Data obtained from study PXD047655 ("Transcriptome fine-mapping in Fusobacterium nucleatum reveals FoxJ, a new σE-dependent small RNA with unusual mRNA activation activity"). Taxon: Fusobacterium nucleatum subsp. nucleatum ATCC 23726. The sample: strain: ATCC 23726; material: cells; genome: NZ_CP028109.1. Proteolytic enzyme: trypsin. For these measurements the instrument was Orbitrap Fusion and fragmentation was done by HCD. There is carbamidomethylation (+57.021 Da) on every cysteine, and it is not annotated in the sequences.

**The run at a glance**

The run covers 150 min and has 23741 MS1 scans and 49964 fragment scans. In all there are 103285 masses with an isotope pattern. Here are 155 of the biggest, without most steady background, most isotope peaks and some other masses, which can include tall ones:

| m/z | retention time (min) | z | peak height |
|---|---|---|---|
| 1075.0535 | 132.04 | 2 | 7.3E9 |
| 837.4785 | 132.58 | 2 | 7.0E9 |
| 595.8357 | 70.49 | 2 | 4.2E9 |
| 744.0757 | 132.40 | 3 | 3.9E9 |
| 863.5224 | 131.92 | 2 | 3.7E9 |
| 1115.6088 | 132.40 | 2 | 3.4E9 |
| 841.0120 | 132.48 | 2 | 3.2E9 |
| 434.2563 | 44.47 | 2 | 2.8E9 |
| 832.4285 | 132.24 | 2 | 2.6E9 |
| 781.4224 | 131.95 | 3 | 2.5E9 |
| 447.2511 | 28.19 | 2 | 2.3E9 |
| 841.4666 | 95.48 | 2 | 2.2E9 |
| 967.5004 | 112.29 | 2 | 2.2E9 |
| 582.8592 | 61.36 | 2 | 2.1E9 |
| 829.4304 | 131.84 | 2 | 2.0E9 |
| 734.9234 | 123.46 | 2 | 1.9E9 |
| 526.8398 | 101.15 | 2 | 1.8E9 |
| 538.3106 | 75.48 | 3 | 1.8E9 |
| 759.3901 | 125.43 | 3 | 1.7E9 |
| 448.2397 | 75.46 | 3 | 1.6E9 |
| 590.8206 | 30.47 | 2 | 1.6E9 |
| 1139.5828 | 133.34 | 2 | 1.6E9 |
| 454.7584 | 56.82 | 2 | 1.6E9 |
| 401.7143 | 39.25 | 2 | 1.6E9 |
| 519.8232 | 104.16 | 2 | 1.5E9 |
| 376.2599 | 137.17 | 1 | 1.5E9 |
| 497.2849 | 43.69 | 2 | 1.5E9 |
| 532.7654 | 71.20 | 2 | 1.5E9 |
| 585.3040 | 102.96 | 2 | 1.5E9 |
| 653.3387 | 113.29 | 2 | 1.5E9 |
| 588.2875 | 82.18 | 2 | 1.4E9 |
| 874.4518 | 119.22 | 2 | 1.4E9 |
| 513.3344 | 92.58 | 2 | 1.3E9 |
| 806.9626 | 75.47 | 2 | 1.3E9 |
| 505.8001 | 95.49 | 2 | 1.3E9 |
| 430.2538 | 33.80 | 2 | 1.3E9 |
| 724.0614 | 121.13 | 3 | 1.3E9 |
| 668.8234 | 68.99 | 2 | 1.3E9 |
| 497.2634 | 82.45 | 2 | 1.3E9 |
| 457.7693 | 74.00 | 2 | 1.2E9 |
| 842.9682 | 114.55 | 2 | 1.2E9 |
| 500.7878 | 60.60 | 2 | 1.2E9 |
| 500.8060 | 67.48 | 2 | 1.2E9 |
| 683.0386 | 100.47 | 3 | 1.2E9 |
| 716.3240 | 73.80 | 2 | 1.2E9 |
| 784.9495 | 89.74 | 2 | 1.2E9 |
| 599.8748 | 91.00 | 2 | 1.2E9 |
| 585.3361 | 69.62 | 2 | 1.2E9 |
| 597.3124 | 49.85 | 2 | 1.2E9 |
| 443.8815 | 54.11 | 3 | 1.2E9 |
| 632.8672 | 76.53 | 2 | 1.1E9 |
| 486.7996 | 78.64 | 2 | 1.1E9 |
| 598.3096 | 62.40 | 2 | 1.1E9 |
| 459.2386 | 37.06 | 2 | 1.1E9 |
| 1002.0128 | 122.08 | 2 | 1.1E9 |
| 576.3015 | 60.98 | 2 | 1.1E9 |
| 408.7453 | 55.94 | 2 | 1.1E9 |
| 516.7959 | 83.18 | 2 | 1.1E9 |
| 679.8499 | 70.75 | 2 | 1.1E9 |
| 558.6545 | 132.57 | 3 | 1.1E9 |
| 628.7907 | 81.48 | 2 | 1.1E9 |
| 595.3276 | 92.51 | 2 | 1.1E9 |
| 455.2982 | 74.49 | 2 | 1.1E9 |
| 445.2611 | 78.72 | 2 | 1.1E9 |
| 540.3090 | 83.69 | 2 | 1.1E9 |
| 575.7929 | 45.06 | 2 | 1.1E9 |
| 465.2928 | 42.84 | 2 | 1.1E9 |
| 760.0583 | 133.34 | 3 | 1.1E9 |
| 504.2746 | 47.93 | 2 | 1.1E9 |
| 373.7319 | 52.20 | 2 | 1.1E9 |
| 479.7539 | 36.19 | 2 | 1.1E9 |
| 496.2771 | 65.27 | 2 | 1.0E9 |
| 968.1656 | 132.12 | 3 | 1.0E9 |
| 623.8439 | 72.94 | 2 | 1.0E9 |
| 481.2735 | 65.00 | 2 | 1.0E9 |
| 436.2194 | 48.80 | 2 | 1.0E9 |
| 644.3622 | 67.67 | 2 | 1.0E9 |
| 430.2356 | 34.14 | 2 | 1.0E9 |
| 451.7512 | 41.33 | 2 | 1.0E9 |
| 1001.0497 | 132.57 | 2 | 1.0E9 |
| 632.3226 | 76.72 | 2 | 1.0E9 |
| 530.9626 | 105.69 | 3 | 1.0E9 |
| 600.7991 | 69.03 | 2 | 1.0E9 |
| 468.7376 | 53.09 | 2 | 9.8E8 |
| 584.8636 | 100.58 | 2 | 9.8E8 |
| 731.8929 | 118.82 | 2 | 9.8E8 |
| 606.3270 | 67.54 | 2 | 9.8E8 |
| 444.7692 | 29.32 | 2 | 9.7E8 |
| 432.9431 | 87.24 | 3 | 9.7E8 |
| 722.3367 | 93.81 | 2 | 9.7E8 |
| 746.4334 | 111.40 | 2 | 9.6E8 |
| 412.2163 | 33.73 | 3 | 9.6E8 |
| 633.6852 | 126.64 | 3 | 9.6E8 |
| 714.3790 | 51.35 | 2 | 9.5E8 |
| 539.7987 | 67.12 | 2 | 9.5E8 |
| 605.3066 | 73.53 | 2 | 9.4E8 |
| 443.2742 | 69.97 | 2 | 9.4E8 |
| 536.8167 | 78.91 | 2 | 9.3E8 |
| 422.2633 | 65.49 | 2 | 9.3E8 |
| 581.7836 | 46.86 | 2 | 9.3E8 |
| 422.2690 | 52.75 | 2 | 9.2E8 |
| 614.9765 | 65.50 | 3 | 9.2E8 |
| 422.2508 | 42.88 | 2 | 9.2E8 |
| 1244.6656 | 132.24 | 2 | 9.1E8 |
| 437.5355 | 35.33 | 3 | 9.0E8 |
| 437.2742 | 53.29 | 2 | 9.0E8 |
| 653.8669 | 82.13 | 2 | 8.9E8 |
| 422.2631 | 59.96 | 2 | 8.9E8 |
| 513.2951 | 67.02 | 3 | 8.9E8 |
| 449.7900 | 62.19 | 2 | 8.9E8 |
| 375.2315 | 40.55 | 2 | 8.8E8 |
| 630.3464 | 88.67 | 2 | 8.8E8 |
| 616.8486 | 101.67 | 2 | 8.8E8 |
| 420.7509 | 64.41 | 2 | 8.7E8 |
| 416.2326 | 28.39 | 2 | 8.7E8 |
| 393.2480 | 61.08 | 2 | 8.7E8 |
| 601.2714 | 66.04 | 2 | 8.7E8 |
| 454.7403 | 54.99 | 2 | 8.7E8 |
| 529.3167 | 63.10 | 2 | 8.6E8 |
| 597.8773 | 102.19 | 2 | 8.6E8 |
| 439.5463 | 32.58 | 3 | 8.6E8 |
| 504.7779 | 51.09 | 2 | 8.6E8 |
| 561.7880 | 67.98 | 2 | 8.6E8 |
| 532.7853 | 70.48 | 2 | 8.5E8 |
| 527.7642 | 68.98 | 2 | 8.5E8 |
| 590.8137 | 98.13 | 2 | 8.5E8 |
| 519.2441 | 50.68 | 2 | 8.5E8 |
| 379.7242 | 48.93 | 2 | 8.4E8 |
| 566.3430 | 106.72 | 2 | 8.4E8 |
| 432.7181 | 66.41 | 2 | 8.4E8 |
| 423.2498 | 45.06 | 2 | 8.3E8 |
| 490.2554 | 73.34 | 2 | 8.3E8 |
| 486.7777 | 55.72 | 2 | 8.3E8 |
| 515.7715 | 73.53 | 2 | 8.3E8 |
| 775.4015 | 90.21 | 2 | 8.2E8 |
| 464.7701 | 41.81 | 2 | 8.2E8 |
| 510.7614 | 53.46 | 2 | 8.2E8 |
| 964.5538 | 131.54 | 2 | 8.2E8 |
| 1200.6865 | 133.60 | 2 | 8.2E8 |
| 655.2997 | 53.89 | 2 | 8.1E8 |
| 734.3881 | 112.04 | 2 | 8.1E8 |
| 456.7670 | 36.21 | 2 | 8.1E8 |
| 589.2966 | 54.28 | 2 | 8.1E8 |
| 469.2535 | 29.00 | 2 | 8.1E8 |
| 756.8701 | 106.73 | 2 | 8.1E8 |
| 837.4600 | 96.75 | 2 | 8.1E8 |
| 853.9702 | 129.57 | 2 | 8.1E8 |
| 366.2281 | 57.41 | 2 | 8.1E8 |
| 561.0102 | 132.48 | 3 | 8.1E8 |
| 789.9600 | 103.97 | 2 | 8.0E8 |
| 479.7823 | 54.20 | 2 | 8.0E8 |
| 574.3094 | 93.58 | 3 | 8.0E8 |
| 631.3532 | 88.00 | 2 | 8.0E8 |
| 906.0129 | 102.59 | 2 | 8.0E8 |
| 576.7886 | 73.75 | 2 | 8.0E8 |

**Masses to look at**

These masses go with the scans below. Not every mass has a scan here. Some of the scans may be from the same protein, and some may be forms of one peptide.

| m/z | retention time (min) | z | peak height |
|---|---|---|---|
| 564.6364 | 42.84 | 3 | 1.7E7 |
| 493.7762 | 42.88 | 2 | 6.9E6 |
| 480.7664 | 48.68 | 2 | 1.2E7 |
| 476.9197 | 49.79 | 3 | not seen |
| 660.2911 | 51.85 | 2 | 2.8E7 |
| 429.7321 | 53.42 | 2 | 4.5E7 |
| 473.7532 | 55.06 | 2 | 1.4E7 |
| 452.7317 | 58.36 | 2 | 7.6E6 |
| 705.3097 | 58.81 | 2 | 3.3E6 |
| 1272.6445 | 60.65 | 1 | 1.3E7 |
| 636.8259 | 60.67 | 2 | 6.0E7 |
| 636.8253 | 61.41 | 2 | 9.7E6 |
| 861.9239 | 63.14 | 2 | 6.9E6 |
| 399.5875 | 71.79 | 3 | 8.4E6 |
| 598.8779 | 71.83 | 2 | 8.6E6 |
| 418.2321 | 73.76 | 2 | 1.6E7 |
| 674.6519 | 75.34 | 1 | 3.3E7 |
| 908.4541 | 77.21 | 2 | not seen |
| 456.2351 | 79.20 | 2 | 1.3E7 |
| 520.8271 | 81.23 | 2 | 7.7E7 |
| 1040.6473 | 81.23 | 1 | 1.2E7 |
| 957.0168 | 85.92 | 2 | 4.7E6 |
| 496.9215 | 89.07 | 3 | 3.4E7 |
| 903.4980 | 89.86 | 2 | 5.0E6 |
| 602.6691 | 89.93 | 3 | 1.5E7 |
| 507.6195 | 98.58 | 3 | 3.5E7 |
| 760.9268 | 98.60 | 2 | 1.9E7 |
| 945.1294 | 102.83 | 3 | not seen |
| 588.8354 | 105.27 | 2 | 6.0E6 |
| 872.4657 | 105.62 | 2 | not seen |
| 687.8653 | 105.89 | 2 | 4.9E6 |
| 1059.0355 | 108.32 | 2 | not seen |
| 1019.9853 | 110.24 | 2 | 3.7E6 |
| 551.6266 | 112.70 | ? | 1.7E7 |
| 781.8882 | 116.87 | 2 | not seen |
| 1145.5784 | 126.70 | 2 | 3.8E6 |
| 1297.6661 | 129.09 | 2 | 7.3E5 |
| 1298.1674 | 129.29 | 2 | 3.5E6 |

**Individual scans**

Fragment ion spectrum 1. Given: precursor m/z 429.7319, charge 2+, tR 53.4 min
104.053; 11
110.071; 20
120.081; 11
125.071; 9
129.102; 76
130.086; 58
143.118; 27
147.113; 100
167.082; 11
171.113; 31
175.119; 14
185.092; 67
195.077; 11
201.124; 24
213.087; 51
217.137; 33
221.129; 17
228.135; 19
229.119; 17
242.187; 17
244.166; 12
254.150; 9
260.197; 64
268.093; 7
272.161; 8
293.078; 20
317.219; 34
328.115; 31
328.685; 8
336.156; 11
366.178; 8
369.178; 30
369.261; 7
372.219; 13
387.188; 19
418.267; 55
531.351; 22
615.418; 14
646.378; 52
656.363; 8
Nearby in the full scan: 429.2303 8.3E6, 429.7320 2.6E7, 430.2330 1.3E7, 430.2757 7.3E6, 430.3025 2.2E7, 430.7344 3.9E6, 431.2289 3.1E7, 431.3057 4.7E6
Plausible peptides:
* DPDITGIK	almost certain
Fragment matches: [(129.102, "y1-H2O"), (130.086, "y1-NH3"), (143.118, "int GI-CO"), (147.113, "y1"), (171.113, "int GI"), (185.092, "a2"), (195.077, "b2-H2O"), (201.124, "y4-NH3 2+"), (213.087, "b2"), (229.119, "int DI"), (242.187, "y2-H2O"), (254.150, "int ITG-H2O"), (260.197, "y2"), (272.161, "int ITG"), (317.219, "y3"), (328.115, "b3"), (372.219, "y7 2+"), (387.188, "int DITG"), (418.267, "y4"), (531.351, "y5"), (646.378, "y6")]

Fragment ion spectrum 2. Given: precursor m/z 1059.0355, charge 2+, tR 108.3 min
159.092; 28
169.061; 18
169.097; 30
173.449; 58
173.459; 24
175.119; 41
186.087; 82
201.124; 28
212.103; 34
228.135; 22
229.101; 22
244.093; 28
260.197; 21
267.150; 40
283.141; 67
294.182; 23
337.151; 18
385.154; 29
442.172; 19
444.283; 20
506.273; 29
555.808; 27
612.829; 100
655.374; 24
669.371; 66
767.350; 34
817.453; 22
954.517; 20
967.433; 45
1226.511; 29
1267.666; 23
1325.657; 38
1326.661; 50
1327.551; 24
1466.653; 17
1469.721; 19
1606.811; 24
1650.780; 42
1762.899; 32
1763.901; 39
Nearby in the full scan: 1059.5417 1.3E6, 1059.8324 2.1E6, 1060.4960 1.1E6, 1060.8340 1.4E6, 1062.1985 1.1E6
Plausible peptides: not identified

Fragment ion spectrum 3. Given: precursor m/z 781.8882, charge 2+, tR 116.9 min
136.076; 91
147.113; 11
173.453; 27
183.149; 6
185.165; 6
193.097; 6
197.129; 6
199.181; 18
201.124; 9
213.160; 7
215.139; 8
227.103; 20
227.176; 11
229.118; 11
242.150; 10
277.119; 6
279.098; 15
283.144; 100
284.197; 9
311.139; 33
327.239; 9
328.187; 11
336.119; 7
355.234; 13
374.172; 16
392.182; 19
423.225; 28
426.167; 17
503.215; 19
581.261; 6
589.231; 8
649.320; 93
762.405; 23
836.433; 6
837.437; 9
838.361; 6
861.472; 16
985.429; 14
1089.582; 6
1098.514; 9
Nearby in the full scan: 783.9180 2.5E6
Plausible peptides:
* YFYDIVLPEFEK	highly likely
Fragment matches: [(136.076, "imm. Y"), (147.113, "y1"), (185.165, "int IV-CO"), (201.124, "int DI-CO"), (213.160, "int IV"), (227.103, "int PE"), (229.118, "int DI"), (277.119, "int EF"), (279.098, "int YD"), (283.144, "a2"), (311.139, "b2"), (328.187, "int DIV"), (374.172, "int PEF"), (392.182, "int YDI"), (423.225, "y3"), (426.167, "int FYD"), (503.215, "int PEFE"), (589.231, "b4"), (649.320, "y5"), (762.405, "y6"), (861.472, "y7"), (1089.582, "y9")]

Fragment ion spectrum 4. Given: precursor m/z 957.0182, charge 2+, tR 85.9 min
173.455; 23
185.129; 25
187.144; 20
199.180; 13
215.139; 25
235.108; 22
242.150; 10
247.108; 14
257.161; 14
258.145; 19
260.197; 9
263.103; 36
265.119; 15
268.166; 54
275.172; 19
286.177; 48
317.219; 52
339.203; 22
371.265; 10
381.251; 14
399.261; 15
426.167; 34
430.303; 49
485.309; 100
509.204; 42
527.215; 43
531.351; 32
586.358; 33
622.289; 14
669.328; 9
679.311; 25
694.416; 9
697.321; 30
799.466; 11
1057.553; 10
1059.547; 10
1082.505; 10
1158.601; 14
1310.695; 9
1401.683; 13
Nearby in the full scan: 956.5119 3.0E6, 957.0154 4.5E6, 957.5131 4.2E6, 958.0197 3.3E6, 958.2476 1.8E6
Plausible peptides:
* IATLLDQTEENVTPLQK	almost certain
Fragment matches: [(185.129, "b2"), (257.161, "y2-H2O"), (258.145, "y2-NH3"), (268.166, "b3-H2O"), (275.172, "y2"), (286.177, "b3"), (339.203, "int PLQ"), (371.265, "a4"), (381.251, "b4-H2O"), (399.261, "b4"), (485.309, "y4"), (586.358, "y5"), (799.466, "y7"), (1057.553, "y9"), (1158.601, "y10"), (1401.683, "y12")]

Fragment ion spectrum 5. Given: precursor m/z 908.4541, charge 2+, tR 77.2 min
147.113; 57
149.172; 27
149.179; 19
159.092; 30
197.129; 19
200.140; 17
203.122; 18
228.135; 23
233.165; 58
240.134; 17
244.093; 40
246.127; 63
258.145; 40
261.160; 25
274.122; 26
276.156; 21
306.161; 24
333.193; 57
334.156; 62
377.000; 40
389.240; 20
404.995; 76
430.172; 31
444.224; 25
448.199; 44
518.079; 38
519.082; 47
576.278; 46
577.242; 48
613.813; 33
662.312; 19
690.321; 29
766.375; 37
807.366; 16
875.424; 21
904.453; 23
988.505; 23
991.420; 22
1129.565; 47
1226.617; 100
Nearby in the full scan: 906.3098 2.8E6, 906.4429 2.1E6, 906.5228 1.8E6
Plausible peptides:
* FIGSANPPQTINDWQK	highly likely
Fragment matches: [(147.113, "y1"), (159.092, "imm. W"), (233.165, "a2"), (258.145, "y2-NH3"), (261.160, "b2"), (430.172, "int DWQ"), (444.224, "y3-NH3"), (576.278, "y4"), (613.813, "y10 2+"), (690.321, "y5"), (904.453, "y7"), (1129.565, "y9"), (1226.617, "y10")]

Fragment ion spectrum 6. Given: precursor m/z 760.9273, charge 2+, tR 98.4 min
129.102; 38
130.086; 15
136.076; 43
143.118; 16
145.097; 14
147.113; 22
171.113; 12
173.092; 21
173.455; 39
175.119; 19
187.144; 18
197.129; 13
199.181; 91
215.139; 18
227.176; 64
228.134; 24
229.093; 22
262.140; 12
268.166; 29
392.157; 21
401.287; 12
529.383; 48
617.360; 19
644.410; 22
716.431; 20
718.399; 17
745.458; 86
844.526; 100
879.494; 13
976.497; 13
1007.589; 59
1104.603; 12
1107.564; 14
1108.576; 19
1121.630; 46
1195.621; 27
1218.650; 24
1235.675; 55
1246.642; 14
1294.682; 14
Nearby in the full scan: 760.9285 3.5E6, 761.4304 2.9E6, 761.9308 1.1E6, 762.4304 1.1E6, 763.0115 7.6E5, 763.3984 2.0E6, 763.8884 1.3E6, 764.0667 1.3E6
Plausible peptides:
* ATINNYVTDLLRK	almost certain
Fragment matches: [(129.102, "y1-H2O"), (130.086, "y1-NH3"), (136.076, "imm. Y"), (145.097, "a2"), (147.113, "y1"), (173.092, "b2"), (187.144, "int TI-CO"), (197.129, "int TI-H2O"), (199.181, "int LL-CO"), (215.139, "int TI"), (227.176, "int LL"), (228.134, "int IN"), (229.093, "int NN"), (268.166, "b3-H2O"), (392.157, "int NNY"), (529.383, "y4"), (644.410, "y5"), (745.458, "y6"), (844.526, "y7"), (1007.589, "y8"), (1104.603, "y9-NH3"), (1121.630, "y9"), (1235.675, "y10")]

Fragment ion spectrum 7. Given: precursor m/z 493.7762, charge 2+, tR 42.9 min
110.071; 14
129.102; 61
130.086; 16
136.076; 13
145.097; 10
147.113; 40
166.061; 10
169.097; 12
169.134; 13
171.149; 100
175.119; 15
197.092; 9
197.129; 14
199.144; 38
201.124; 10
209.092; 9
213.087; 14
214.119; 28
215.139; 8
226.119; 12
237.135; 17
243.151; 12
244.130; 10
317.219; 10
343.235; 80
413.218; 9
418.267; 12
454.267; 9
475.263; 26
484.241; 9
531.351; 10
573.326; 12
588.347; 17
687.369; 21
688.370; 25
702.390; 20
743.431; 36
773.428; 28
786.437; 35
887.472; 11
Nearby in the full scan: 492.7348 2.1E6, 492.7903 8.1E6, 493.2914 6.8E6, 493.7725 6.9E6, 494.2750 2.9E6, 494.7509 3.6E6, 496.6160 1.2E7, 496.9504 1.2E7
Compared with scan 1, the neutral mass is about 128.09 Da heavier. Recurring here: scan 1's y1, y3, y4 and y5.
Plausible peptides:
* KDPDITGIK	highly likely
Fragment matches: [(129.102, "y1-H2O"), (130.086, "y1-NH3"), (147.113, "y1"), (201.124, "y4-NH3 2+"), (226.119, "b2-H2O"), (244.130, "b2"), (317.219, "y3"), (418.267, "y4"), (531.351, "y5"), (743.431, "y7")]
Probable co-eluting peptide: VVVNTEPVK (2+, m/z 492.79): b2 199.144, y3 343.235, y5 573.326, y6 687.369, y7 786.437

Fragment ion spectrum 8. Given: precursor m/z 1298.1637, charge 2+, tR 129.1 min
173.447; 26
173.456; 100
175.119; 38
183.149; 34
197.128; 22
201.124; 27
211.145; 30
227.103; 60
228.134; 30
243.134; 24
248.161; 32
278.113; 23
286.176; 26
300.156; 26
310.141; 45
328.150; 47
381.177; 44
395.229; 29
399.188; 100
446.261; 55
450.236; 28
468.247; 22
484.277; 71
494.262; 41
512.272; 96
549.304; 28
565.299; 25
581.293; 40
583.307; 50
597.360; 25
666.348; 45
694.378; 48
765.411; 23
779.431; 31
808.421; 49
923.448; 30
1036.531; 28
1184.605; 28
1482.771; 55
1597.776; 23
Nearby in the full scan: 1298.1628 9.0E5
Plausible peptides:
* IPETALSTVTNGEVFLDNLGEFTK	highly likely
Fragment matches: [(183.149, "a2"), (211.145, "b2"), (248.161, "y2"), (286.176, "int TAL"), (300.156, "int LGE"), (310.141, "int PET-H2O"), (328.150, "int PET"), (395.229, "y3"), (399.188, "int PETA"), (484.277, "a5"), (494.262, "b5-H2O"), (512.272, "b5"), (581.293, "y5"), (694.378, "y6"), (808.421, "y7"), (923.448, "y8"), (1036.531, "y9")]

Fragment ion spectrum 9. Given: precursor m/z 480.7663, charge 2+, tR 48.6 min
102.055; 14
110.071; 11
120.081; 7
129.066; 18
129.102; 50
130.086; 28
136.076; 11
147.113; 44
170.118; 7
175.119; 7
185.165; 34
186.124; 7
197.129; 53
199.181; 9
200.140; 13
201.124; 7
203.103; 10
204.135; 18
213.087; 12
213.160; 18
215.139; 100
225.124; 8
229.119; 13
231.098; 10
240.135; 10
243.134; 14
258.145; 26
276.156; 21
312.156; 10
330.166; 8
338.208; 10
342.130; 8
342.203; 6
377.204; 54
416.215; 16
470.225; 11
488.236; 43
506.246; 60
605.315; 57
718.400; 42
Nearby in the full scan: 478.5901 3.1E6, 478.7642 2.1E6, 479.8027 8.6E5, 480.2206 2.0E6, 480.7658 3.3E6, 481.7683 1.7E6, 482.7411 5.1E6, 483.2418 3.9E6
Plausible peptides:
* EILVETEK	almost certain
Fragment matches: [(102.055, "a1"), (129.102, "y1-H2O"), (130.086, "y1-NH3"), (147.113, "y1"), (185.165, "int LV-CO"), (201.124, "int VE-CO"), (203.103, "int ET-CO"), (213.087, "int ET-H2O"), (213.160, "int LV"), (215.139, "a2"), (225.124, "b2-H2O"), (229.119, "int VE"), (231.098, "int ET"), (243.134, "b2"), (258.145, "y2-H2O"), (276.156, "y2"), (312.156, "int VET-H2O"), (330.166, "int VET"), (338.208, "b3-H2O"), (342.203, "int LVE"), (377.204, "y3"), (488.236, "y4-H2O"), (506.246, "y4"), (605.315, "y5"), (718.400, "y6")]

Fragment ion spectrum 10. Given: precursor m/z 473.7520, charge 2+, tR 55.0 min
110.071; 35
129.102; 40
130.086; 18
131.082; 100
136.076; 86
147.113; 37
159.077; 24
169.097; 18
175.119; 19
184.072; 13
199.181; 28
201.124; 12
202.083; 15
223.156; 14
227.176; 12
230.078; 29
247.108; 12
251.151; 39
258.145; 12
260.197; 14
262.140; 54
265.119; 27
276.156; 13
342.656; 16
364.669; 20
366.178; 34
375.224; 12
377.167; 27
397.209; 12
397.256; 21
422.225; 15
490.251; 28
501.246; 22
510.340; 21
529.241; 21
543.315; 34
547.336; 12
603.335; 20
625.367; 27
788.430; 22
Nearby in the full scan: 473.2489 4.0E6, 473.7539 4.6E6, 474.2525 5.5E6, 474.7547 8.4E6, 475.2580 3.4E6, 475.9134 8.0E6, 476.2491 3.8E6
Plausible peptides:
* SAYDLHLK	about even
* SAYDLHIK	about even
Fragment matches under the best match: [(110.071, "imm. H"), (129.102, "y1-H2O"), (130.086, "y1-NH3"), (131.082, "a2"), (136.076, "imm. Y"), (147.113, "y1"), (159.077, "b2"), (260.197, "y2"), (366.178, "int DLH"), (397.256, "y3"), (510.340, "y4"), (529.241, "int YDLH"), (625.367, "y5"), (788.430, "y6")]

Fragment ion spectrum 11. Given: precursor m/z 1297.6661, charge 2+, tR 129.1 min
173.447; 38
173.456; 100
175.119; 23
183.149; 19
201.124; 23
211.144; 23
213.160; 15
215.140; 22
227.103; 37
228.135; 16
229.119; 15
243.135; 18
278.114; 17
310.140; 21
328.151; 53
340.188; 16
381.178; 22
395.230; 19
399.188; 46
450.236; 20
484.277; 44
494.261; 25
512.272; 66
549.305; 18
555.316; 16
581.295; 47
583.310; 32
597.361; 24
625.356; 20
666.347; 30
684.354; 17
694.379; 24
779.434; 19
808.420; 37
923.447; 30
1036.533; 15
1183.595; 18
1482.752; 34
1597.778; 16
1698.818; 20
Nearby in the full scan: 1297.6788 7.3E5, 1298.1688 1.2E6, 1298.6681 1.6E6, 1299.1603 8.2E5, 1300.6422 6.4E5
Plausible peptides:
* IPETALATVTN[Deamidated]GEIFLDNLGEFTK	highly likely
Fragment matches: [(183.149, "a2"), (201.124, "int TV"), (211.144, "b2"), (215.140, "int EI-CO"), (227.103, "int PE"), (228.135, "int NL"), (229.119, "int LD"), (243.135, "int EI"), (310.140, "int PET-H2O"), (328.151, "int PET"), (340.188, "b3"), (395.230, "y3"), (399.188, "int PETA"), (484.277, "a5"), (494.261, "b5-H2O"), (512.272, "b5"), (581.295, "y5"), (583.310, "int PETALA"), (597.361, "a6"), (625.356, "b6"), (694.379, "y6"), (779.434, "b8-H2O"), (808.420, "y7"), (923.447, "y8"), (1036.533, "y9"), (1183.595, "y10"), (1482.752, "y13"), (1597.778, "y14"), (1698.818, "y15")]

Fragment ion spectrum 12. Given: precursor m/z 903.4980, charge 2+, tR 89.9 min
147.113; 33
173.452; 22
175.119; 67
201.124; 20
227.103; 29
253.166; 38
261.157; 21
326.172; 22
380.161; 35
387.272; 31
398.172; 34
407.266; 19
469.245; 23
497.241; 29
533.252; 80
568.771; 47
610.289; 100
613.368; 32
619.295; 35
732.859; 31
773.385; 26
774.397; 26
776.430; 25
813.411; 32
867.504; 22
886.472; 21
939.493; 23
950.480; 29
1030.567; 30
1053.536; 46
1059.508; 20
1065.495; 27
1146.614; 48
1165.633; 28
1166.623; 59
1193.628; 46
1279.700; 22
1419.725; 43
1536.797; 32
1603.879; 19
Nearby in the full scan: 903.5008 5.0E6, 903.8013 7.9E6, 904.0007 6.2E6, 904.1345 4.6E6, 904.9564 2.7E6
Plausible peptides:
* IREQLLNYYPEVIR	almost certain
Fragment matches: [(175.119, "y1"), (253.166, "b2-NH3"), (326.172, "int PEV"), (387.272, "y3"), (613.368, "y5"), (776.430, "y6"), (867.504, "b7"), (939.493, "y7"), (1030.567, "b8"), (1053.536, "y8"), (1165.633, "a9"), (1166.623, "y9"), (1193.628, "b9"), (1279.700, "y10"), (1419.725, "b11"), (1536.797, "y12")]
Probable co-eluting peptide: DIIRDEAHDATLNVPFKGDIDLNK (3+, m/z 903.80): y1 147.113, y2 261.157, y7 774.397, b7 813.411, b9 1065.495, y10 1146.614

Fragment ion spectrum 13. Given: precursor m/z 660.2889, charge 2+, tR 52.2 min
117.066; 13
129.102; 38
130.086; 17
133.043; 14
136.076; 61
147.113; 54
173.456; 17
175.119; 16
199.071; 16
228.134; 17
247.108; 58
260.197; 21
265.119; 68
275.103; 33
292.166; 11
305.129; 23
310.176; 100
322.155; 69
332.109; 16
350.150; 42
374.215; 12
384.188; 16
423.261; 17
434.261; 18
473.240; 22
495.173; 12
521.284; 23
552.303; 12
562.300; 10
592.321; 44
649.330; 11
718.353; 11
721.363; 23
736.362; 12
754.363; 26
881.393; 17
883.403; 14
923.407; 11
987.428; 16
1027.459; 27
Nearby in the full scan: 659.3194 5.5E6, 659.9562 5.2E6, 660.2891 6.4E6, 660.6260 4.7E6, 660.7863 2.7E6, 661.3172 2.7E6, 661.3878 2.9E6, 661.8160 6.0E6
Plausible peptides:
* EYGSESDEYIK	almost certain
Fragment matches: [(129.102, "y1-H2O"), (130.086, "y1-NH3"), (136.076, "imm. Y"), (147.113, "y1"), (260.197, "y2"), (265.119, "a2"), (275.103, "b2-H2O"), (332.109, "int ESD"), (423.261, "y3"), (495.173, "int SDEY"), (552.303, "y4"), (754.363, "y6"), (883.403, "y7"), (1027.459, "y9")]
Probable co-eluting peptide: YREISSCSNCEAFQAR (3+, m/z 659.96): y1 175.119, y3 374.215, y4 521.284, b4 562.300, y5 592.321, b5 649.330, y6 721.363, b6 736.362, y7 881.393

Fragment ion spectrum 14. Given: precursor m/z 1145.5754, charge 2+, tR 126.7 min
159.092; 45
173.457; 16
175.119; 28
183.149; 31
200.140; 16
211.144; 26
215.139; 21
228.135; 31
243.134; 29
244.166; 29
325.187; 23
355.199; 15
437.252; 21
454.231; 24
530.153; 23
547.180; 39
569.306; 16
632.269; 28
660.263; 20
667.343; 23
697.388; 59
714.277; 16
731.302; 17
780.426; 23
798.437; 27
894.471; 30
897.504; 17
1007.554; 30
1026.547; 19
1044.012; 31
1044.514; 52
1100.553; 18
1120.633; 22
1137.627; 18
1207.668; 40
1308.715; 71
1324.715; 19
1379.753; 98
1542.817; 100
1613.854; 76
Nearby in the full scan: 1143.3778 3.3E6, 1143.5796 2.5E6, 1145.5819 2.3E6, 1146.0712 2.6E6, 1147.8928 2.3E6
Plausible peptides:
* YGDNNLAYATSLLNLTEVYR	almost certain
Fragment matches: [(175.119, "y1"), (200.140, "int NL-CO"), (215.139, "int LT"), (228.135, "int NL"), (437.252, "y3"), (547.180, "b5-NH3"), (660.263, "b6-NH3"), (667.343, "y5"), (731.302, "b7-NH3"), (780.426, "y6"), (894.471, "y7"), (1007.554, "y8"), (1120.633, "y9"), (1207.668, "y10"), (1308.715, "y11"), (1379.753, "y12"), (1542.817, "y13"), (1613.854, "y14")]

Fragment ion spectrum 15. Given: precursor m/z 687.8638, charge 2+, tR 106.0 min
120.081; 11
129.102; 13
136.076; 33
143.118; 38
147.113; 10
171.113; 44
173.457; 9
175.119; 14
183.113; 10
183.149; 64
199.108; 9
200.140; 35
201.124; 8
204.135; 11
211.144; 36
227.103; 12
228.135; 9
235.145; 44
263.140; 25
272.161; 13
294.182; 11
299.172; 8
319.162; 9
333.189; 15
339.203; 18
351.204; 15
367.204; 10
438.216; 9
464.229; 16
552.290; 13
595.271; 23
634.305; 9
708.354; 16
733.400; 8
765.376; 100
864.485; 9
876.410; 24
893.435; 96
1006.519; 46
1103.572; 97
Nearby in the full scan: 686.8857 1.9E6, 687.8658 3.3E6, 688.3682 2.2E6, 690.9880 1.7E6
Plausible peptides: unknown

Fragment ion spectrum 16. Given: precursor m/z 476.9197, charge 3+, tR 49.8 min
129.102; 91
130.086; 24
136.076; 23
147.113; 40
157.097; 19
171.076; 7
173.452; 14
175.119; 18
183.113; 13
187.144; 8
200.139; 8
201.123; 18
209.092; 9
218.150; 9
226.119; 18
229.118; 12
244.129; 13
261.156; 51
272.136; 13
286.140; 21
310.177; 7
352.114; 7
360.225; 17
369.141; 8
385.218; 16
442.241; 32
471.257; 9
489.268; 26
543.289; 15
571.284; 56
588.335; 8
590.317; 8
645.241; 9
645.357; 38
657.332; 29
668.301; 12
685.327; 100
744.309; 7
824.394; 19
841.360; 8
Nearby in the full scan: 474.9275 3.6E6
Plausible peptides:
* RDLGENVGVEVNK	almost certain
Fragment matches: [(129.102, "y1-H2O"), (130.086, "y1-NH3"), (147.113, "y1"), (157.097, "int VG"), (201.123, "int DL-CO"), (229.118, "int DL"), (244.129, "y2-NH3"), (261.156, "y2"), (272.136, "b2"), (286.140, "int DLG"), (360.225, "y3"), (385.218, "b3"), (442.241, "b4"), (471.257, "y4-H2O"), (489.268, "y4"), (543.289, "a5"), (571.284, "b5"), (588.335, "y5"), (645.357, "y6"), (657.332, "a6"), (668.301, "b6-NH3"), (685.327, "b6"), (824.394, "b8-NH3")]

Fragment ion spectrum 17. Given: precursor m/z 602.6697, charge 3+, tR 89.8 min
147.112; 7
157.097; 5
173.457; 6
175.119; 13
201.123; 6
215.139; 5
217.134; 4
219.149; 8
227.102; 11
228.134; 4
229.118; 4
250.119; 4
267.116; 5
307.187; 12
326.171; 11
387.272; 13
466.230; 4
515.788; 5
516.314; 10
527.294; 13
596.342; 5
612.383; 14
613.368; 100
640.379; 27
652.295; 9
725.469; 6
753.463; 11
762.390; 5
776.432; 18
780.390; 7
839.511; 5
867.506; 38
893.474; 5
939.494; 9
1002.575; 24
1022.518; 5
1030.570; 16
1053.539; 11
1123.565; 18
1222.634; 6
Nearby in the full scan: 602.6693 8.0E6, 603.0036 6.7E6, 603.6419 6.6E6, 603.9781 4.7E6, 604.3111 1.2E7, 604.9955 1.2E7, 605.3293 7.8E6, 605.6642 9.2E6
The same neutral mass as scan 12, at another charge and at about the same time. Shared peaks include that scan's b7, b8, y1, y3, y5, y6, y7 and y8.
Plausible peptides:
* IREQLLNYYPEVIR	almost certain
Fragment matches: [(175.119, "y1"), (201.123, "int EV-CO"), (227.102, "int PE"), (228.134, "int LN"), (229.118, "int EV"), (307.187, "y5 2+"), (326.171, "int PEV"), (387.272, "y3"), (515.788, "b8 2+"), (516.314, "y4"), (527.294, "b4"), (596.342, "y5-NH3"), (612.383, "a5"), (613.368, "y5"), (640.379, "b5"), (725.469, "a6"), (753.463, "b6"), (776.432, "y6"), (839.511, "a7"), (867.506, "b7"), (939.494, "y7"), (1002.575, "a8"), (1030.570, "b8"), (1053.539, "y8")]

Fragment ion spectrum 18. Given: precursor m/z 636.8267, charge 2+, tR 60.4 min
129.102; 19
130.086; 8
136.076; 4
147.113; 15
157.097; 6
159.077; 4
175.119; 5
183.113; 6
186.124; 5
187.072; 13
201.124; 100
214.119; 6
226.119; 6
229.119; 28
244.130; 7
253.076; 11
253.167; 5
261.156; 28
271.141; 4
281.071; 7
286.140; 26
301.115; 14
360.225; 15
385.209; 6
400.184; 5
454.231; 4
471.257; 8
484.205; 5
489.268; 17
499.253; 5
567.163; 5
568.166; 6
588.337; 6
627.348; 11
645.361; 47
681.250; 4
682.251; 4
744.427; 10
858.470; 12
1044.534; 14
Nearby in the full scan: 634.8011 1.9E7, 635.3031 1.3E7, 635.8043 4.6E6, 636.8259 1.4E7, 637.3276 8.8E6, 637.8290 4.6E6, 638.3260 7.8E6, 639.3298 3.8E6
Compared with scan 16, this peptide measures about 156.10 Da lighter. Recurring here: that scan's y1, y2, y3, y4, y5 and y6. Moved by the same mass: scan 16's b3 to 229.119 (b2 here), b4 to 286.140 (b3 here).
Plausible peptides:
* DLGENVGVEVNK	almost certain
Fragment matches: [(129.102, "y1-H2O"), (130.086, "y1-NH3"), (147.113, "y1"), (157.097, "int VG"), (159.077, "int GE-CO"), (186.124, "int NV-CO"), (187.072, "int GE"), (201.124, "a2"), (214.119, "int NV"), (229.119, "b2"), (244.130, "y2-NH3"), (261.156, "y2"), (271.141, "int NVG"), (286.140, "b3"), (301.115, "int GEN"), (360.225, "y3"), (385.209, "int VGVE"), (400.184, "int GENV"), (471.257, "y4-H2O"), (489.268, "y4"), (588.337, "y5"), (627.348, "y6-H2O"), (645.361, "y6"), (744.427, "y7"), (858.470, "y8"), (1044.534, "y10")]

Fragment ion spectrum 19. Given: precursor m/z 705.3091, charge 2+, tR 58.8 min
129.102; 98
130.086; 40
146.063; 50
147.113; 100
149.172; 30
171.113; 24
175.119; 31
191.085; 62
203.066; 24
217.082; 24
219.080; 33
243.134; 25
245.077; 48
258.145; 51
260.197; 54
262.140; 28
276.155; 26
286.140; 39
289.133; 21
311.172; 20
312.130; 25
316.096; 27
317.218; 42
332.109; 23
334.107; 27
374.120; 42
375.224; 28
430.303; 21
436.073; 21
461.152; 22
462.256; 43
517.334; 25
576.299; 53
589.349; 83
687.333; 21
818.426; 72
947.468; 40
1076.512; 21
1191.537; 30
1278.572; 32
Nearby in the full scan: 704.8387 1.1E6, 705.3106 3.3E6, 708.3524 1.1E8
Plausible peptides:
* MSDEELENSVEK	almost certain
Fragment matches: [(129.102, "y1-H2O"), (130.086, "y1-NH3"), (147.113, "y1"), (191.085, "a2"), (203.066, "int SD"), (217.082, "int DE-CO"), (219.080, "b2"), (243.134, "int EL"), (245.077, "int DE"), (258.145, "y2-H2O"), (276.155, "y2"), (316.096, "b3-H2O"), (332.109, "int SDE"), (334.107, "b3"), (374.120, "int DEE"), (375.224, "y3"), (461.152, "int SDEE"), (462.256, "y4"), (576.299, "y5"), (687.333, "y6-H2O"), (818.426, "y7"), (947.468, "y8"), (1076.512, "y9"), (1191.537, "y10"), (1278.572, "y11")]

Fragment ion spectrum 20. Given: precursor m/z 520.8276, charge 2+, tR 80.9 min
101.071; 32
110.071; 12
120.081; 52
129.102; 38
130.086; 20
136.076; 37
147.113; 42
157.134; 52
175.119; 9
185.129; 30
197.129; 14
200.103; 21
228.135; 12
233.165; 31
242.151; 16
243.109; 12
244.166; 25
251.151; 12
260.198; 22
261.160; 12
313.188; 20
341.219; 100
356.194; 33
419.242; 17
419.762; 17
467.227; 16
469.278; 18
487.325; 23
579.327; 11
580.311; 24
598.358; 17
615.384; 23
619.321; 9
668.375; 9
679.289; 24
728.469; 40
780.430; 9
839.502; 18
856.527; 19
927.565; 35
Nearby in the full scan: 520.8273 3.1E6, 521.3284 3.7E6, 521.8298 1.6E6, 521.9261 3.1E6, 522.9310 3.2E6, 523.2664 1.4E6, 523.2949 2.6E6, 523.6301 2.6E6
Plausible peptides:
* IAQLQNLIK	almost certain
Fragment matches: [(101.071, "imm. Q"), (129.102, "y1-H2O"), (130.086, "y1-NH3"), (147.113, "y1"), (157.134, "a2"), (185.129, "b2"), (200.103, "int AQ"), (228.135, "int NL"), (242.151, "int QL"), (243.109, "int QN"), (244.166, "y4 2+"), (260.198, "y2"), (313.188, "b3"), (341.219, "int NLI"), (356.194, "int LQN"), (469.278, "int LQNL"), (487.325, "y4"), (598.358, "y5-NH3"), (615.384, "y5"), (668.375, "b6"), (728.469, "y6"), (839.502, "y7-NH3"), (856.527, "y7"), (927.565, "y8")]

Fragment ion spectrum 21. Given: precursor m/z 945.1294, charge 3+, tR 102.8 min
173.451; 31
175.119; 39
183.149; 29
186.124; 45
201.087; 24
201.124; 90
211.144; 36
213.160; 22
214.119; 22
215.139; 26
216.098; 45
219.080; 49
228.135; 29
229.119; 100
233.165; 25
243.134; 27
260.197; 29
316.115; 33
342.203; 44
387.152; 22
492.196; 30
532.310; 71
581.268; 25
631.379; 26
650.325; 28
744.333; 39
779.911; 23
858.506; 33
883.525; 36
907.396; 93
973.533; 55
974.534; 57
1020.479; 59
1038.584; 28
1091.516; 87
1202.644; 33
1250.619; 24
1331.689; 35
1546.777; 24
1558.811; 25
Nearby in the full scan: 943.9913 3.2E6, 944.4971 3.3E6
Plausible peptides:
* NVGIEHPLYSASLNNMAIYYYNER at M+2	highly likely
Fragment matches: [(175.119, "y1"), (186.124, "a2"), (214.119, "b2"), (581.268, "y4"), (650.325, "b6"), (744.333, "y5"), (907.396, "y6"), (1020.479, "y7"), (1091.516, "y8"), (1250.619, "b12-H2O")]

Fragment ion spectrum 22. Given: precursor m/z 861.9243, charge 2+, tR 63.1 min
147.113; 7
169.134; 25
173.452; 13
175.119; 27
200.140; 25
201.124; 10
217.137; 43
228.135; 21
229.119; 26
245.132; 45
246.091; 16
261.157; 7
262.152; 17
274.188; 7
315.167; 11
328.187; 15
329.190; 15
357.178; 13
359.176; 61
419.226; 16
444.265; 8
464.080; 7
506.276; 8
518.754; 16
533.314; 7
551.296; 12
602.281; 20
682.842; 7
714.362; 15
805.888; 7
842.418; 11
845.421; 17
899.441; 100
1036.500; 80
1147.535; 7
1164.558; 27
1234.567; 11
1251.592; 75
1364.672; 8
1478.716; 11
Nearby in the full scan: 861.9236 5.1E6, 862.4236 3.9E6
Plausible peptides:
* LMNISQHGQYNYVR	almost certain
Fragment matches: [(175.119, "y1"), (200.140, "int NI-CO"), (201.124, "int IS"), (217.137, "a2"), (228.135, "int NI"), (245.132, "b2"), (246.091, "int MN"), (274.188, "y2"), (315.167, "int NIS"), (359.176, "b3"), (518.754, "y8 2+"), (551.296, "y4"), (682.842, "y11 2+"), (714.362, "y5"), (842.418, "y6"), (899.441, "y7"), (1036.500, "y8"), (1147.535, "y9-NH3"), (1164.558, "y9"), (1234.567, "y10-NH3"), (1251.592, "y10"), (1364.672, "y11"), (1478.716, "y12")]

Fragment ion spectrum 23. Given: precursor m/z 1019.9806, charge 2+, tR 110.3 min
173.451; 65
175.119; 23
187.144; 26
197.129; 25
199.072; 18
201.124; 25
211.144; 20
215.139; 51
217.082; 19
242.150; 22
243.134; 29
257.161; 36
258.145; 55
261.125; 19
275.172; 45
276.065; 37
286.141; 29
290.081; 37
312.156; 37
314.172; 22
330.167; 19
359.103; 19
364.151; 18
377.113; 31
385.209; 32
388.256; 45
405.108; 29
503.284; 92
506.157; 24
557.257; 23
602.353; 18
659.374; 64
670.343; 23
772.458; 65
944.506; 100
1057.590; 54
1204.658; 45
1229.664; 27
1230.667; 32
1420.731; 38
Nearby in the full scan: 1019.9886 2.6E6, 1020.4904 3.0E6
Plausible peptides:
* LTDCESEFLGDLGVDIQK	highly likely
Fragment matches: [(187.144, "a2"), (197.129, "b2-H2O"), (199.072, "int TD-H2O"), (215.139, "b2"), (217.082, "int TD"), (242.150, "int IQ"), (257.161, "y2-H2O"), (258.145, "y2-NH3"), (275.172, "y2"), (276.065, "int DC"), (286.141, "int LGD"), (290.081, "int CE"), (312.156, "b3-H2O"), (330.167, "b3"), (359.103, "int TDC-H2O"), (364.151, "int SEF"), (377.113, "int TDC"), (385.209, "int DLGV"), (388.256, "y3"), (405.108, "int DCE"), (503.284, "y4"), (506.157, "int TDCE"), (602.353, "y5"), (659.374, "y6"), (772.458, "y7"), (944.506, "y9"), (1057.590, "y10"), (1204.658, "y11"), (1420.731, "y13")]

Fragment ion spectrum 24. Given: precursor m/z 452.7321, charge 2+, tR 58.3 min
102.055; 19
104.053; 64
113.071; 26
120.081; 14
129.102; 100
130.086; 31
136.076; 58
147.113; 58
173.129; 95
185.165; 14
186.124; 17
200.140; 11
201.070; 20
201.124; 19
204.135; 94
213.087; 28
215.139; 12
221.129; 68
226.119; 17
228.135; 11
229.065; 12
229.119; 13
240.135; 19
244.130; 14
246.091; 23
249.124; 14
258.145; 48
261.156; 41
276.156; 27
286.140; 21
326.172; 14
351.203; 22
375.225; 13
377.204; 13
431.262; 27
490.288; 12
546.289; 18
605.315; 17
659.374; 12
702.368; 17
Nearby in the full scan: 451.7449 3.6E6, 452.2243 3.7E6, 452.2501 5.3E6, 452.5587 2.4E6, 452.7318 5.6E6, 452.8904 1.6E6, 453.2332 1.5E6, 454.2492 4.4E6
Plausible peptides:
* MNLDGLNK	almost certain
Fragment matches: [(104.053, "imm. M"), (129.102, "y1-H2O"), (130.086, "y1-NH3"), (147.113, "y1"), (229.065, "b2-NH3"), (244.130, "y2-NH3"), (246.091, "b2"), (261.156, "y2"), (286.140, "int LDG"), (431.262, "y4"), (546.289, "y5"), (659.374, "y6")]

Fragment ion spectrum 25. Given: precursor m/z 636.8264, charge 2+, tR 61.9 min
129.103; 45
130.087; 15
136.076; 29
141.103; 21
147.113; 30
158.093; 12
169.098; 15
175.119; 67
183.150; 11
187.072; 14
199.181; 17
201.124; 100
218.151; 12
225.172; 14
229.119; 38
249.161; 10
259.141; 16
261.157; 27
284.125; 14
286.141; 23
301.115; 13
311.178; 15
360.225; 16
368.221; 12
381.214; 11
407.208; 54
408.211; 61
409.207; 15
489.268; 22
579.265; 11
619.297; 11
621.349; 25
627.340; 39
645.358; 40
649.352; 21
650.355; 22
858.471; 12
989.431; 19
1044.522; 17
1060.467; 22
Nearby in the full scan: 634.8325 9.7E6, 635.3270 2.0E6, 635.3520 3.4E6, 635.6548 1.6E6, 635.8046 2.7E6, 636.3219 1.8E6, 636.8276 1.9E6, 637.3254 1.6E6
Same precursor as scan 18, but 2 min later. The peaks in common include scan 18's b2, b3, y1, y2, y3, y4, y6 and y8.
Plausible peptides:
* DLGENVGVEVNK	almost certain
Fragment matches: [(129.103, "y1-H2O"), (130.087, "y1-NH3"), (147.113, "y1"), (201.124, "a2"), (229.119, "b2"), (261.157, "y2"), (286.141, "b3"), (301.115, "int GEN"), (360.225, "y3"), (489.268, "y4"), (645.358, "y6"), (858.471, "y8")]

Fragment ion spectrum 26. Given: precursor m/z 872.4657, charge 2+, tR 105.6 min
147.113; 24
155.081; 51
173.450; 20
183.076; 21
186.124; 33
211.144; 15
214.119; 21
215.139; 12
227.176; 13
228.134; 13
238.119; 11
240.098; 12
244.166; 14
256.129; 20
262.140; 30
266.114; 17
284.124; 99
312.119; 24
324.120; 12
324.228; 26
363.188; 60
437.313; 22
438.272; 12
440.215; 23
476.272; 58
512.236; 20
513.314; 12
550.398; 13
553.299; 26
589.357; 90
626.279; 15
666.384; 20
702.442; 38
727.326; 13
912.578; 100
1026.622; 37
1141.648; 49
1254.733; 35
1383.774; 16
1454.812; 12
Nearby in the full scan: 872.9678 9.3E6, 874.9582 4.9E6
Plausible peptides: no reliable match

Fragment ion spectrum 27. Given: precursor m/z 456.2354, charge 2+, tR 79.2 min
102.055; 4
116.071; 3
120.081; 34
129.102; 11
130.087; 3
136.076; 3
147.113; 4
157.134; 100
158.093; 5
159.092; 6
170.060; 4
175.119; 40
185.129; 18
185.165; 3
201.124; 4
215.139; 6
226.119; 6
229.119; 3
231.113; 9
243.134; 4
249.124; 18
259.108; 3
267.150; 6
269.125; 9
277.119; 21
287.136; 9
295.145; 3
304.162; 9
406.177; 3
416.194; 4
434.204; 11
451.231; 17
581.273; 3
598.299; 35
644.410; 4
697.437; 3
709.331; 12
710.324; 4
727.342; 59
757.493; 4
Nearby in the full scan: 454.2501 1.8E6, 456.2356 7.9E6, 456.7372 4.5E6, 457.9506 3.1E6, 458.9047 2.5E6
Plausible peptides:
* AIEFFER	almost certain
Fragment matches: [(102.055, "imm. E"), (120.081, "imm. F"), (157.134, "a2"), (158.093, "y1-NH3"), (175.119, "y1"), (185.129, "b2"), (215.139, "int IE-CO"), (243.134, "int IE"), (249.124, "int EF-CO"), (259.108, "int EF-H2O"), (267.150, "int FF-CO"), (277.119, "int EF"), (287.136, "y2-NH3"), (295.145, "int FF"), (304.162, "y2"), (434.204, "y3-NH3"), (451.231, "y3"), (581.273, "y4-NH3"), (598.299, "y4"), (709.331, "y5-H2O"), (727.342, "y5")]

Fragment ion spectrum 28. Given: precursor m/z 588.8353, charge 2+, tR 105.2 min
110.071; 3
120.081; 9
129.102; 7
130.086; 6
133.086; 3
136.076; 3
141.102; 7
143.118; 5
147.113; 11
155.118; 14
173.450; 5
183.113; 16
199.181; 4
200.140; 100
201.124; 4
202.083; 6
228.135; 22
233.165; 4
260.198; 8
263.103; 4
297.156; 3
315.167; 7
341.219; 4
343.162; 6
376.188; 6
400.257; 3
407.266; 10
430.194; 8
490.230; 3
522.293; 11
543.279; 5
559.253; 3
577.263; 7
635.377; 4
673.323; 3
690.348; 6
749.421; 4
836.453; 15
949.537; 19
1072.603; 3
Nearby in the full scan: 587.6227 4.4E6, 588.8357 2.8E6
Plausible peptides:
* NILSNIDFIK	almost certain
Fragment matches: [(120.081, "imm. F"), (129.102, "y1-H2O"), (130.086, "y1-NH3"), (147.113, "y1"), (183.113, "int LS-H2O"), (200.140, "a2"), (201.124, "int LS"), (202.083, "int SN"), (228.135, "b2"), (260.198, "y2"), (263.103, "int DF"), (297.156, "int LSN-H2O"), (315.167, "int LSN"), (341.219, "b3"), (343.162, "int NID"), (376.188, "int IDF"), (407.266, "y3"), (430.194, "int SNID"), (490.230, "int NIDF"), (522.293, "y4"), (635.377, "y5"), (749.421, "y6"), (836.453, "y7"), (949.537, "y8")]

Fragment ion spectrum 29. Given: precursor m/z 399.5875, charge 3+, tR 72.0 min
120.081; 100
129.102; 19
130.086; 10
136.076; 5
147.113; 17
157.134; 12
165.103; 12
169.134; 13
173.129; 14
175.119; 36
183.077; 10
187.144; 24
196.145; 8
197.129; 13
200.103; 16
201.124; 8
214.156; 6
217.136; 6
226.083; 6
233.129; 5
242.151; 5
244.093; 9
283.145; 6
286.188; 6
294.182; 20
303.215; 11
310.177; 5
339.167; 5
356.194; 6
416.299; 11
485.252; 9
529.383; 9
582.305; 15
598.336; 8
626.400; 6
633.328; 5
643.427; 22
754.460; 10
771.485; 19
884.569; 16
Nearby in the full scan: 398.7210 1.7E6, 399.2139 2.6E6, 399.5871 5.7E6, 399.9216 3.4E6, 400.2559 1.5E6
Compared with scan 20, the neutral mass is about 156.10 Da heavier. Moved by the same mass: scan 20's y1 to 303.215 (y2 here), y2 to 416.299 (y3 here), y4 to 643.427 (y5 here), y5 to 771.485 (y6 here), y6 to 884.569 (y7 here).
Plausible peptides:
* IAQLQNLIKR	almost certain
Fragment matches: [(157.134, "a2"), (175.119, "y1"), (286.188, "y2-NH3"), (303.215, "y2"), (356.194, "int LQN"), (416.299, "y3"), (529.383, "y4"), (626.400, "y5-NH3"), (643.427, "y5"), (754.460, "y6-NH3"), (771.485, "y6"), (884.569, "y7")]

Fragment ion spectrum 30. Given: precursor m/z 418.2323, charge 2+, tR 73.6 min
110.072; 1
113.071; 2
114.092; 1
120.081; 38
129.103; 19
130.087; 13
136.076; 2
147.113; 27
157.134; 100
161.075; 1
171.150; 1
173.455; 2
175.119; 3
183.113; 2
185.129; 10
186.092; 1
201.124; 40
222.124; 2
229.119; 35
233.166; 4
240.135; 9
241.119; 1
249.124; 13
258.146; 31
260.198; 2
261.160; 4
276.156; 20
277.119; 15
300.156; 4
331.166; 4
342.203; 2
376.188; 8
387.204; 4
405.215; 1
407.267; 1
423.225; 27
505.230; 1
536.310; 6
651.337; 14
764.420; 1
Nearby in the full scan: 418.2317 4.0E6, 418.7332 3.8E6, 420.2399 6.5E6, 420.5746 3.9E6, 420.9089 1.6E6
Plausible peptides:
* AIDIFEK	almost certain
Fragment matches: [(120.081, "imm. F"), (129.103, "y1-H2O"), (130.087, "y1-NH3"), (147.113, "y1"), (157.134, "a2"), (185.129, "b2"), (201.124, "int ID-CO"), (229.119, "int ID"), (233.166, "int IF-CO"), (249.124, "int FE-CO"), (258.146, "y2-H2O"), (261.160, "int IF"), (276.156, "y2"), (277.119, "int FE"), (300.156, "b3"), (342.203, "int IDI"), (376.188, "int DIF"), (405.215, "y3-H2O"), (423.225, "y3"), (505.230, "int DIFE"), (536.310, "y4"), (651.337, "y5"), (764.420, "y6")]

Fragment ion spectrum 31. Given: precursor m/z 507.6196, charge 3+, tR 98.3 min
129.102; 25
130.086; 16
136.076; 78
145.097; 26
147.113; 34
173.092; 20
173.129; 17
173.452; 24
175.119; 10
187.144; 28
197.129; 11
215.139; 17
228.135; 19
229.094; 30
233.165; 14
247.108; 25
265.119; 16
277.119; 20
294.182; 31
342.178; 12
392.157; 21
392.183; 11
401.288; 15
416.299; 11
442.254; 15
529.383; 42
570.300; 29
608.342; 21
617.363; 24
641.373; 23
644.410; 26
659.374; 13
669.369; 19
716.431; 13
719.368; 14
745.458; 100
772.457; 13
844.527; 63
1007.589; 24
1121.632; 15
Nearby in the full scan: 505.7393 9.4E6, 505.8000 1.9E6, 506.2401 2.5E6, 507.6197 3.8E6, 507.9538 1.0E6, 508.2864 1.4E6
Same neutral mass as scan 6, in a different charge state and at about the same time. The peaks in common include scan 6's b2, y1, y4, y5, y6, y7, y8 and y9.
Plausible peptides:
* ATINNYVTDLLRK	almost certain
Fragment matches: [(129.102, "y1-H2O"), (130.086, "y1-NH3"), (136.076, "imm. Y"), (145.097, "a2"), (147.113, "y1"), (173.092, "b2"), (187.144, "int TI-CO"), (197.129, "int TI-H2O"), (215.139, "int TI"), (228.135, "int IN"), (229.094, "int NN"), (342.178, "int INN"), (392.157, "int NNY"), (416.299, "y3"), (529.383, "y4"), (644.410, "y5"), (745.458, "y6"), (844.527, "y7"), (1007.589, "y8"), (1121.632, "y9")]

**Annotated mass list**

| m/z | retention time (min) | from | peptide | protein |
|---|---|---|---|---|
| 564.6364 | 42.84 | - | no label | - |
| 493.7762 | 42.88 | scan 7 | KDPDITGIK | Alkaline shock response membrane anchor protein AmaP (D5RFA3) |
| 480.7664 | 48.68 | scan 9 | EILVETEK | Tetratricopeptide repeat protein (D5RDM7) |
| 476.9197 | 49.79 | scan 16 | RDLGENVGVEVNK | Alkaline shock response membrane anchor protein AmaP (D5RFA3) |
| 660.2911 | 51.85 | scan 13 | EYGSESDEYIK | Tetratricopeptide repeat protein (D5RDM7) |
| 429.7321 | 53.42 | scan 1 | DPDITGIK | Alkaline shock response membrane anchor protein AmaP (D5RFA3) |
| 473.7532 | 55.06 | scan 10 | SAYDLHLK (I or L uncertain) | Tetratricopeptide repeat protein (D5RDM7) |
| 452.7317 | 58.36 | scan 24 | MNLDGLNK | Tetratricopeptide repeat protein (D5RDM7) |
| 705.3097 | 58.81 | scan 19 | MSDEELENSVEK | Putative calcium-translocating P-type ATPase, PMCA-type (D5RAC2) |
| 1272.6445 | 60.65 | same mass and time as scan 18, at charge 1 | DLGENVGVEVNK | Alkaline shock response membrane anchor protein AmaP (D5RFA3) |
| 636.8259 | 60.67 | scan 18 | DLGENVGVEVNK | Alkaline shock response membrane anchor protein AmaP (D5RFA3) |
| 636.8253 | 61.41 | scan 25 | DLGENVGVEVNK | Alkaline shock response membrane anchor protein AmaP (D5RFA3) |
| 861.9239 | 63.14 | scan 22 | LMNISQHGQYNYVR | Tetratricopeptide repeat protein (D5RDM7) |
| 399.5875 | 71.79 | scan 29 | IAQLQNLIKR | Alkaline shock response membrane anchor protein AmaP (D5RFA3) |
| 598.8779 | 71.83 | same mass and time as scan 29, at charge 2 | IAQLQNLIKR | Alkaline shock response membrane anchor protein AmaP (D5RFA3) |
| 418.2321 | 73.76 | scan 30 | AIDIFEK | Tetratricopeptide repeat protein (D5RDM7) |
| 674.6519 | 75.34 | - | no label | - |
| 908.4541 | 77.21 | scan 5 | FIGSANPPQTINDWQK | Tetratricopeptide repeat protein (D5RDM7) |
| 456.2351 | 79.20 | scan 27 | AIEFFER | Tetratricopeptide repeat protein (D5RDM7) |
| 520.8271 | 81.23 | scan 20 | IAQLQNLIK | Alkaline shock response membrane anchor protein AmaP (D5RFA3) |
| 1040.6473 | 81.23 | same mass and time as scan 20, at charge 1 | IAQLQNLIK | Alkaline shock response membrane anchor protein AmaP (D5RFA3) |
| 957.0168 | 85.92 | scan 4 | IATLLDQTEENVTPLQK | Putative calcium-translocating P-type ATPase, PMCA-type (D5RAC2) |
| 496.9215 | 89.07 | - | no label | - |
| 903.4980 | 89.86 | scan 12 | IREQLLNYYPEVIR | Tetratricopeptide repeat protein (D5RDM7) |
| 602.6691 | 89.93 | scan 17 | IREQLLNYYPEVIR | Tetratricopeptide repeat protein (D5RDM7) |
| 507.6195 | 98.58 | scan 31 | ATINNYVTDLLRK | Alkaline shock response membrane anchor protein AmaP (D5RFA3) |
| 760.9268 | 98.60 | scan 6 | ATINNYVTDLLRK | Alkaline shock response membrane anchor protein AmaP (D5RFA3) |
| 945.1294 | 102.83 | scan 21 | NVGIEHPLYSASLNNMAIYYYNER at M+2 | Tetratricopeptide repeat protein (D5RDM7) |
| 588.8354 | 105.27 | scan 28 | NILSNIDFIK | Tetratricopeptide repeat protein (D5RDM7) |
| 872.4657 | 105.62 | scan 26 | no label | - |
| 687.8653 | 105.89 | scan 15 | no label | - |
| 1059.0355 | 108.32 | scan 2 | no label | - |
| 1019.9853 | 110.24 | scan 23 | LTDCESEFLGDLGVDIQK | Tetratricopeptide repeat protein (D5RDM7) |
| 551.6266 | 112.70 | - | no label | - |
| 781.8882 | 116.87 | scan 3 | YFYDIVLPEFEK | Tetratricopeptide repeat protein (D5RDM7) |
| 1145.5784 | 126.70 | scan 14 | YGDNNLAYATSLLNLTEVYR | Tetratricopeptide repeat protein (D5RDM7) |
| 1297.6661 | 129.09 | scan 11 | IPETALATVTN[Deamidated]GEIFLDNLGEFTK | Tetratricopeptide repeat protein (D5RDM7) |
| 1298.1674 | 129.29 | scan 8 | IPETALSTVTNGEVFLDNLGEFTK | a variant or close relative of Tetratricopeptide repeat protein (D5RDM7) |

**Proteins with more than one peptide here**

- Scans 1, 6, 7, 16, 18, 20, 25, 29 and 31: 7 peptides of Alkaline shock response membrane anchor protein AmaP (HMPREF0397_1888, D5RFA3). These scans cover residues 98-118 and 146-167 of its 206 residues.
- Scans 3, 5, 8, 9, 10, 11, 12, 13, 14, 17, 21, 22, 23, 24, 27, 28 and 30: 16 peptides of Tetratricopeptide repeat protein (HMPREF0397_1312, D5RDM7) or of its close relatives.
- Scans 4 and 19: 2 peptides of Putative calcium-translocating P-type ATPase, PMCA-type (HMPREF0397_0157, D5RAC2). These scans cover residues 219-235 and 566-577 of its 862 residues.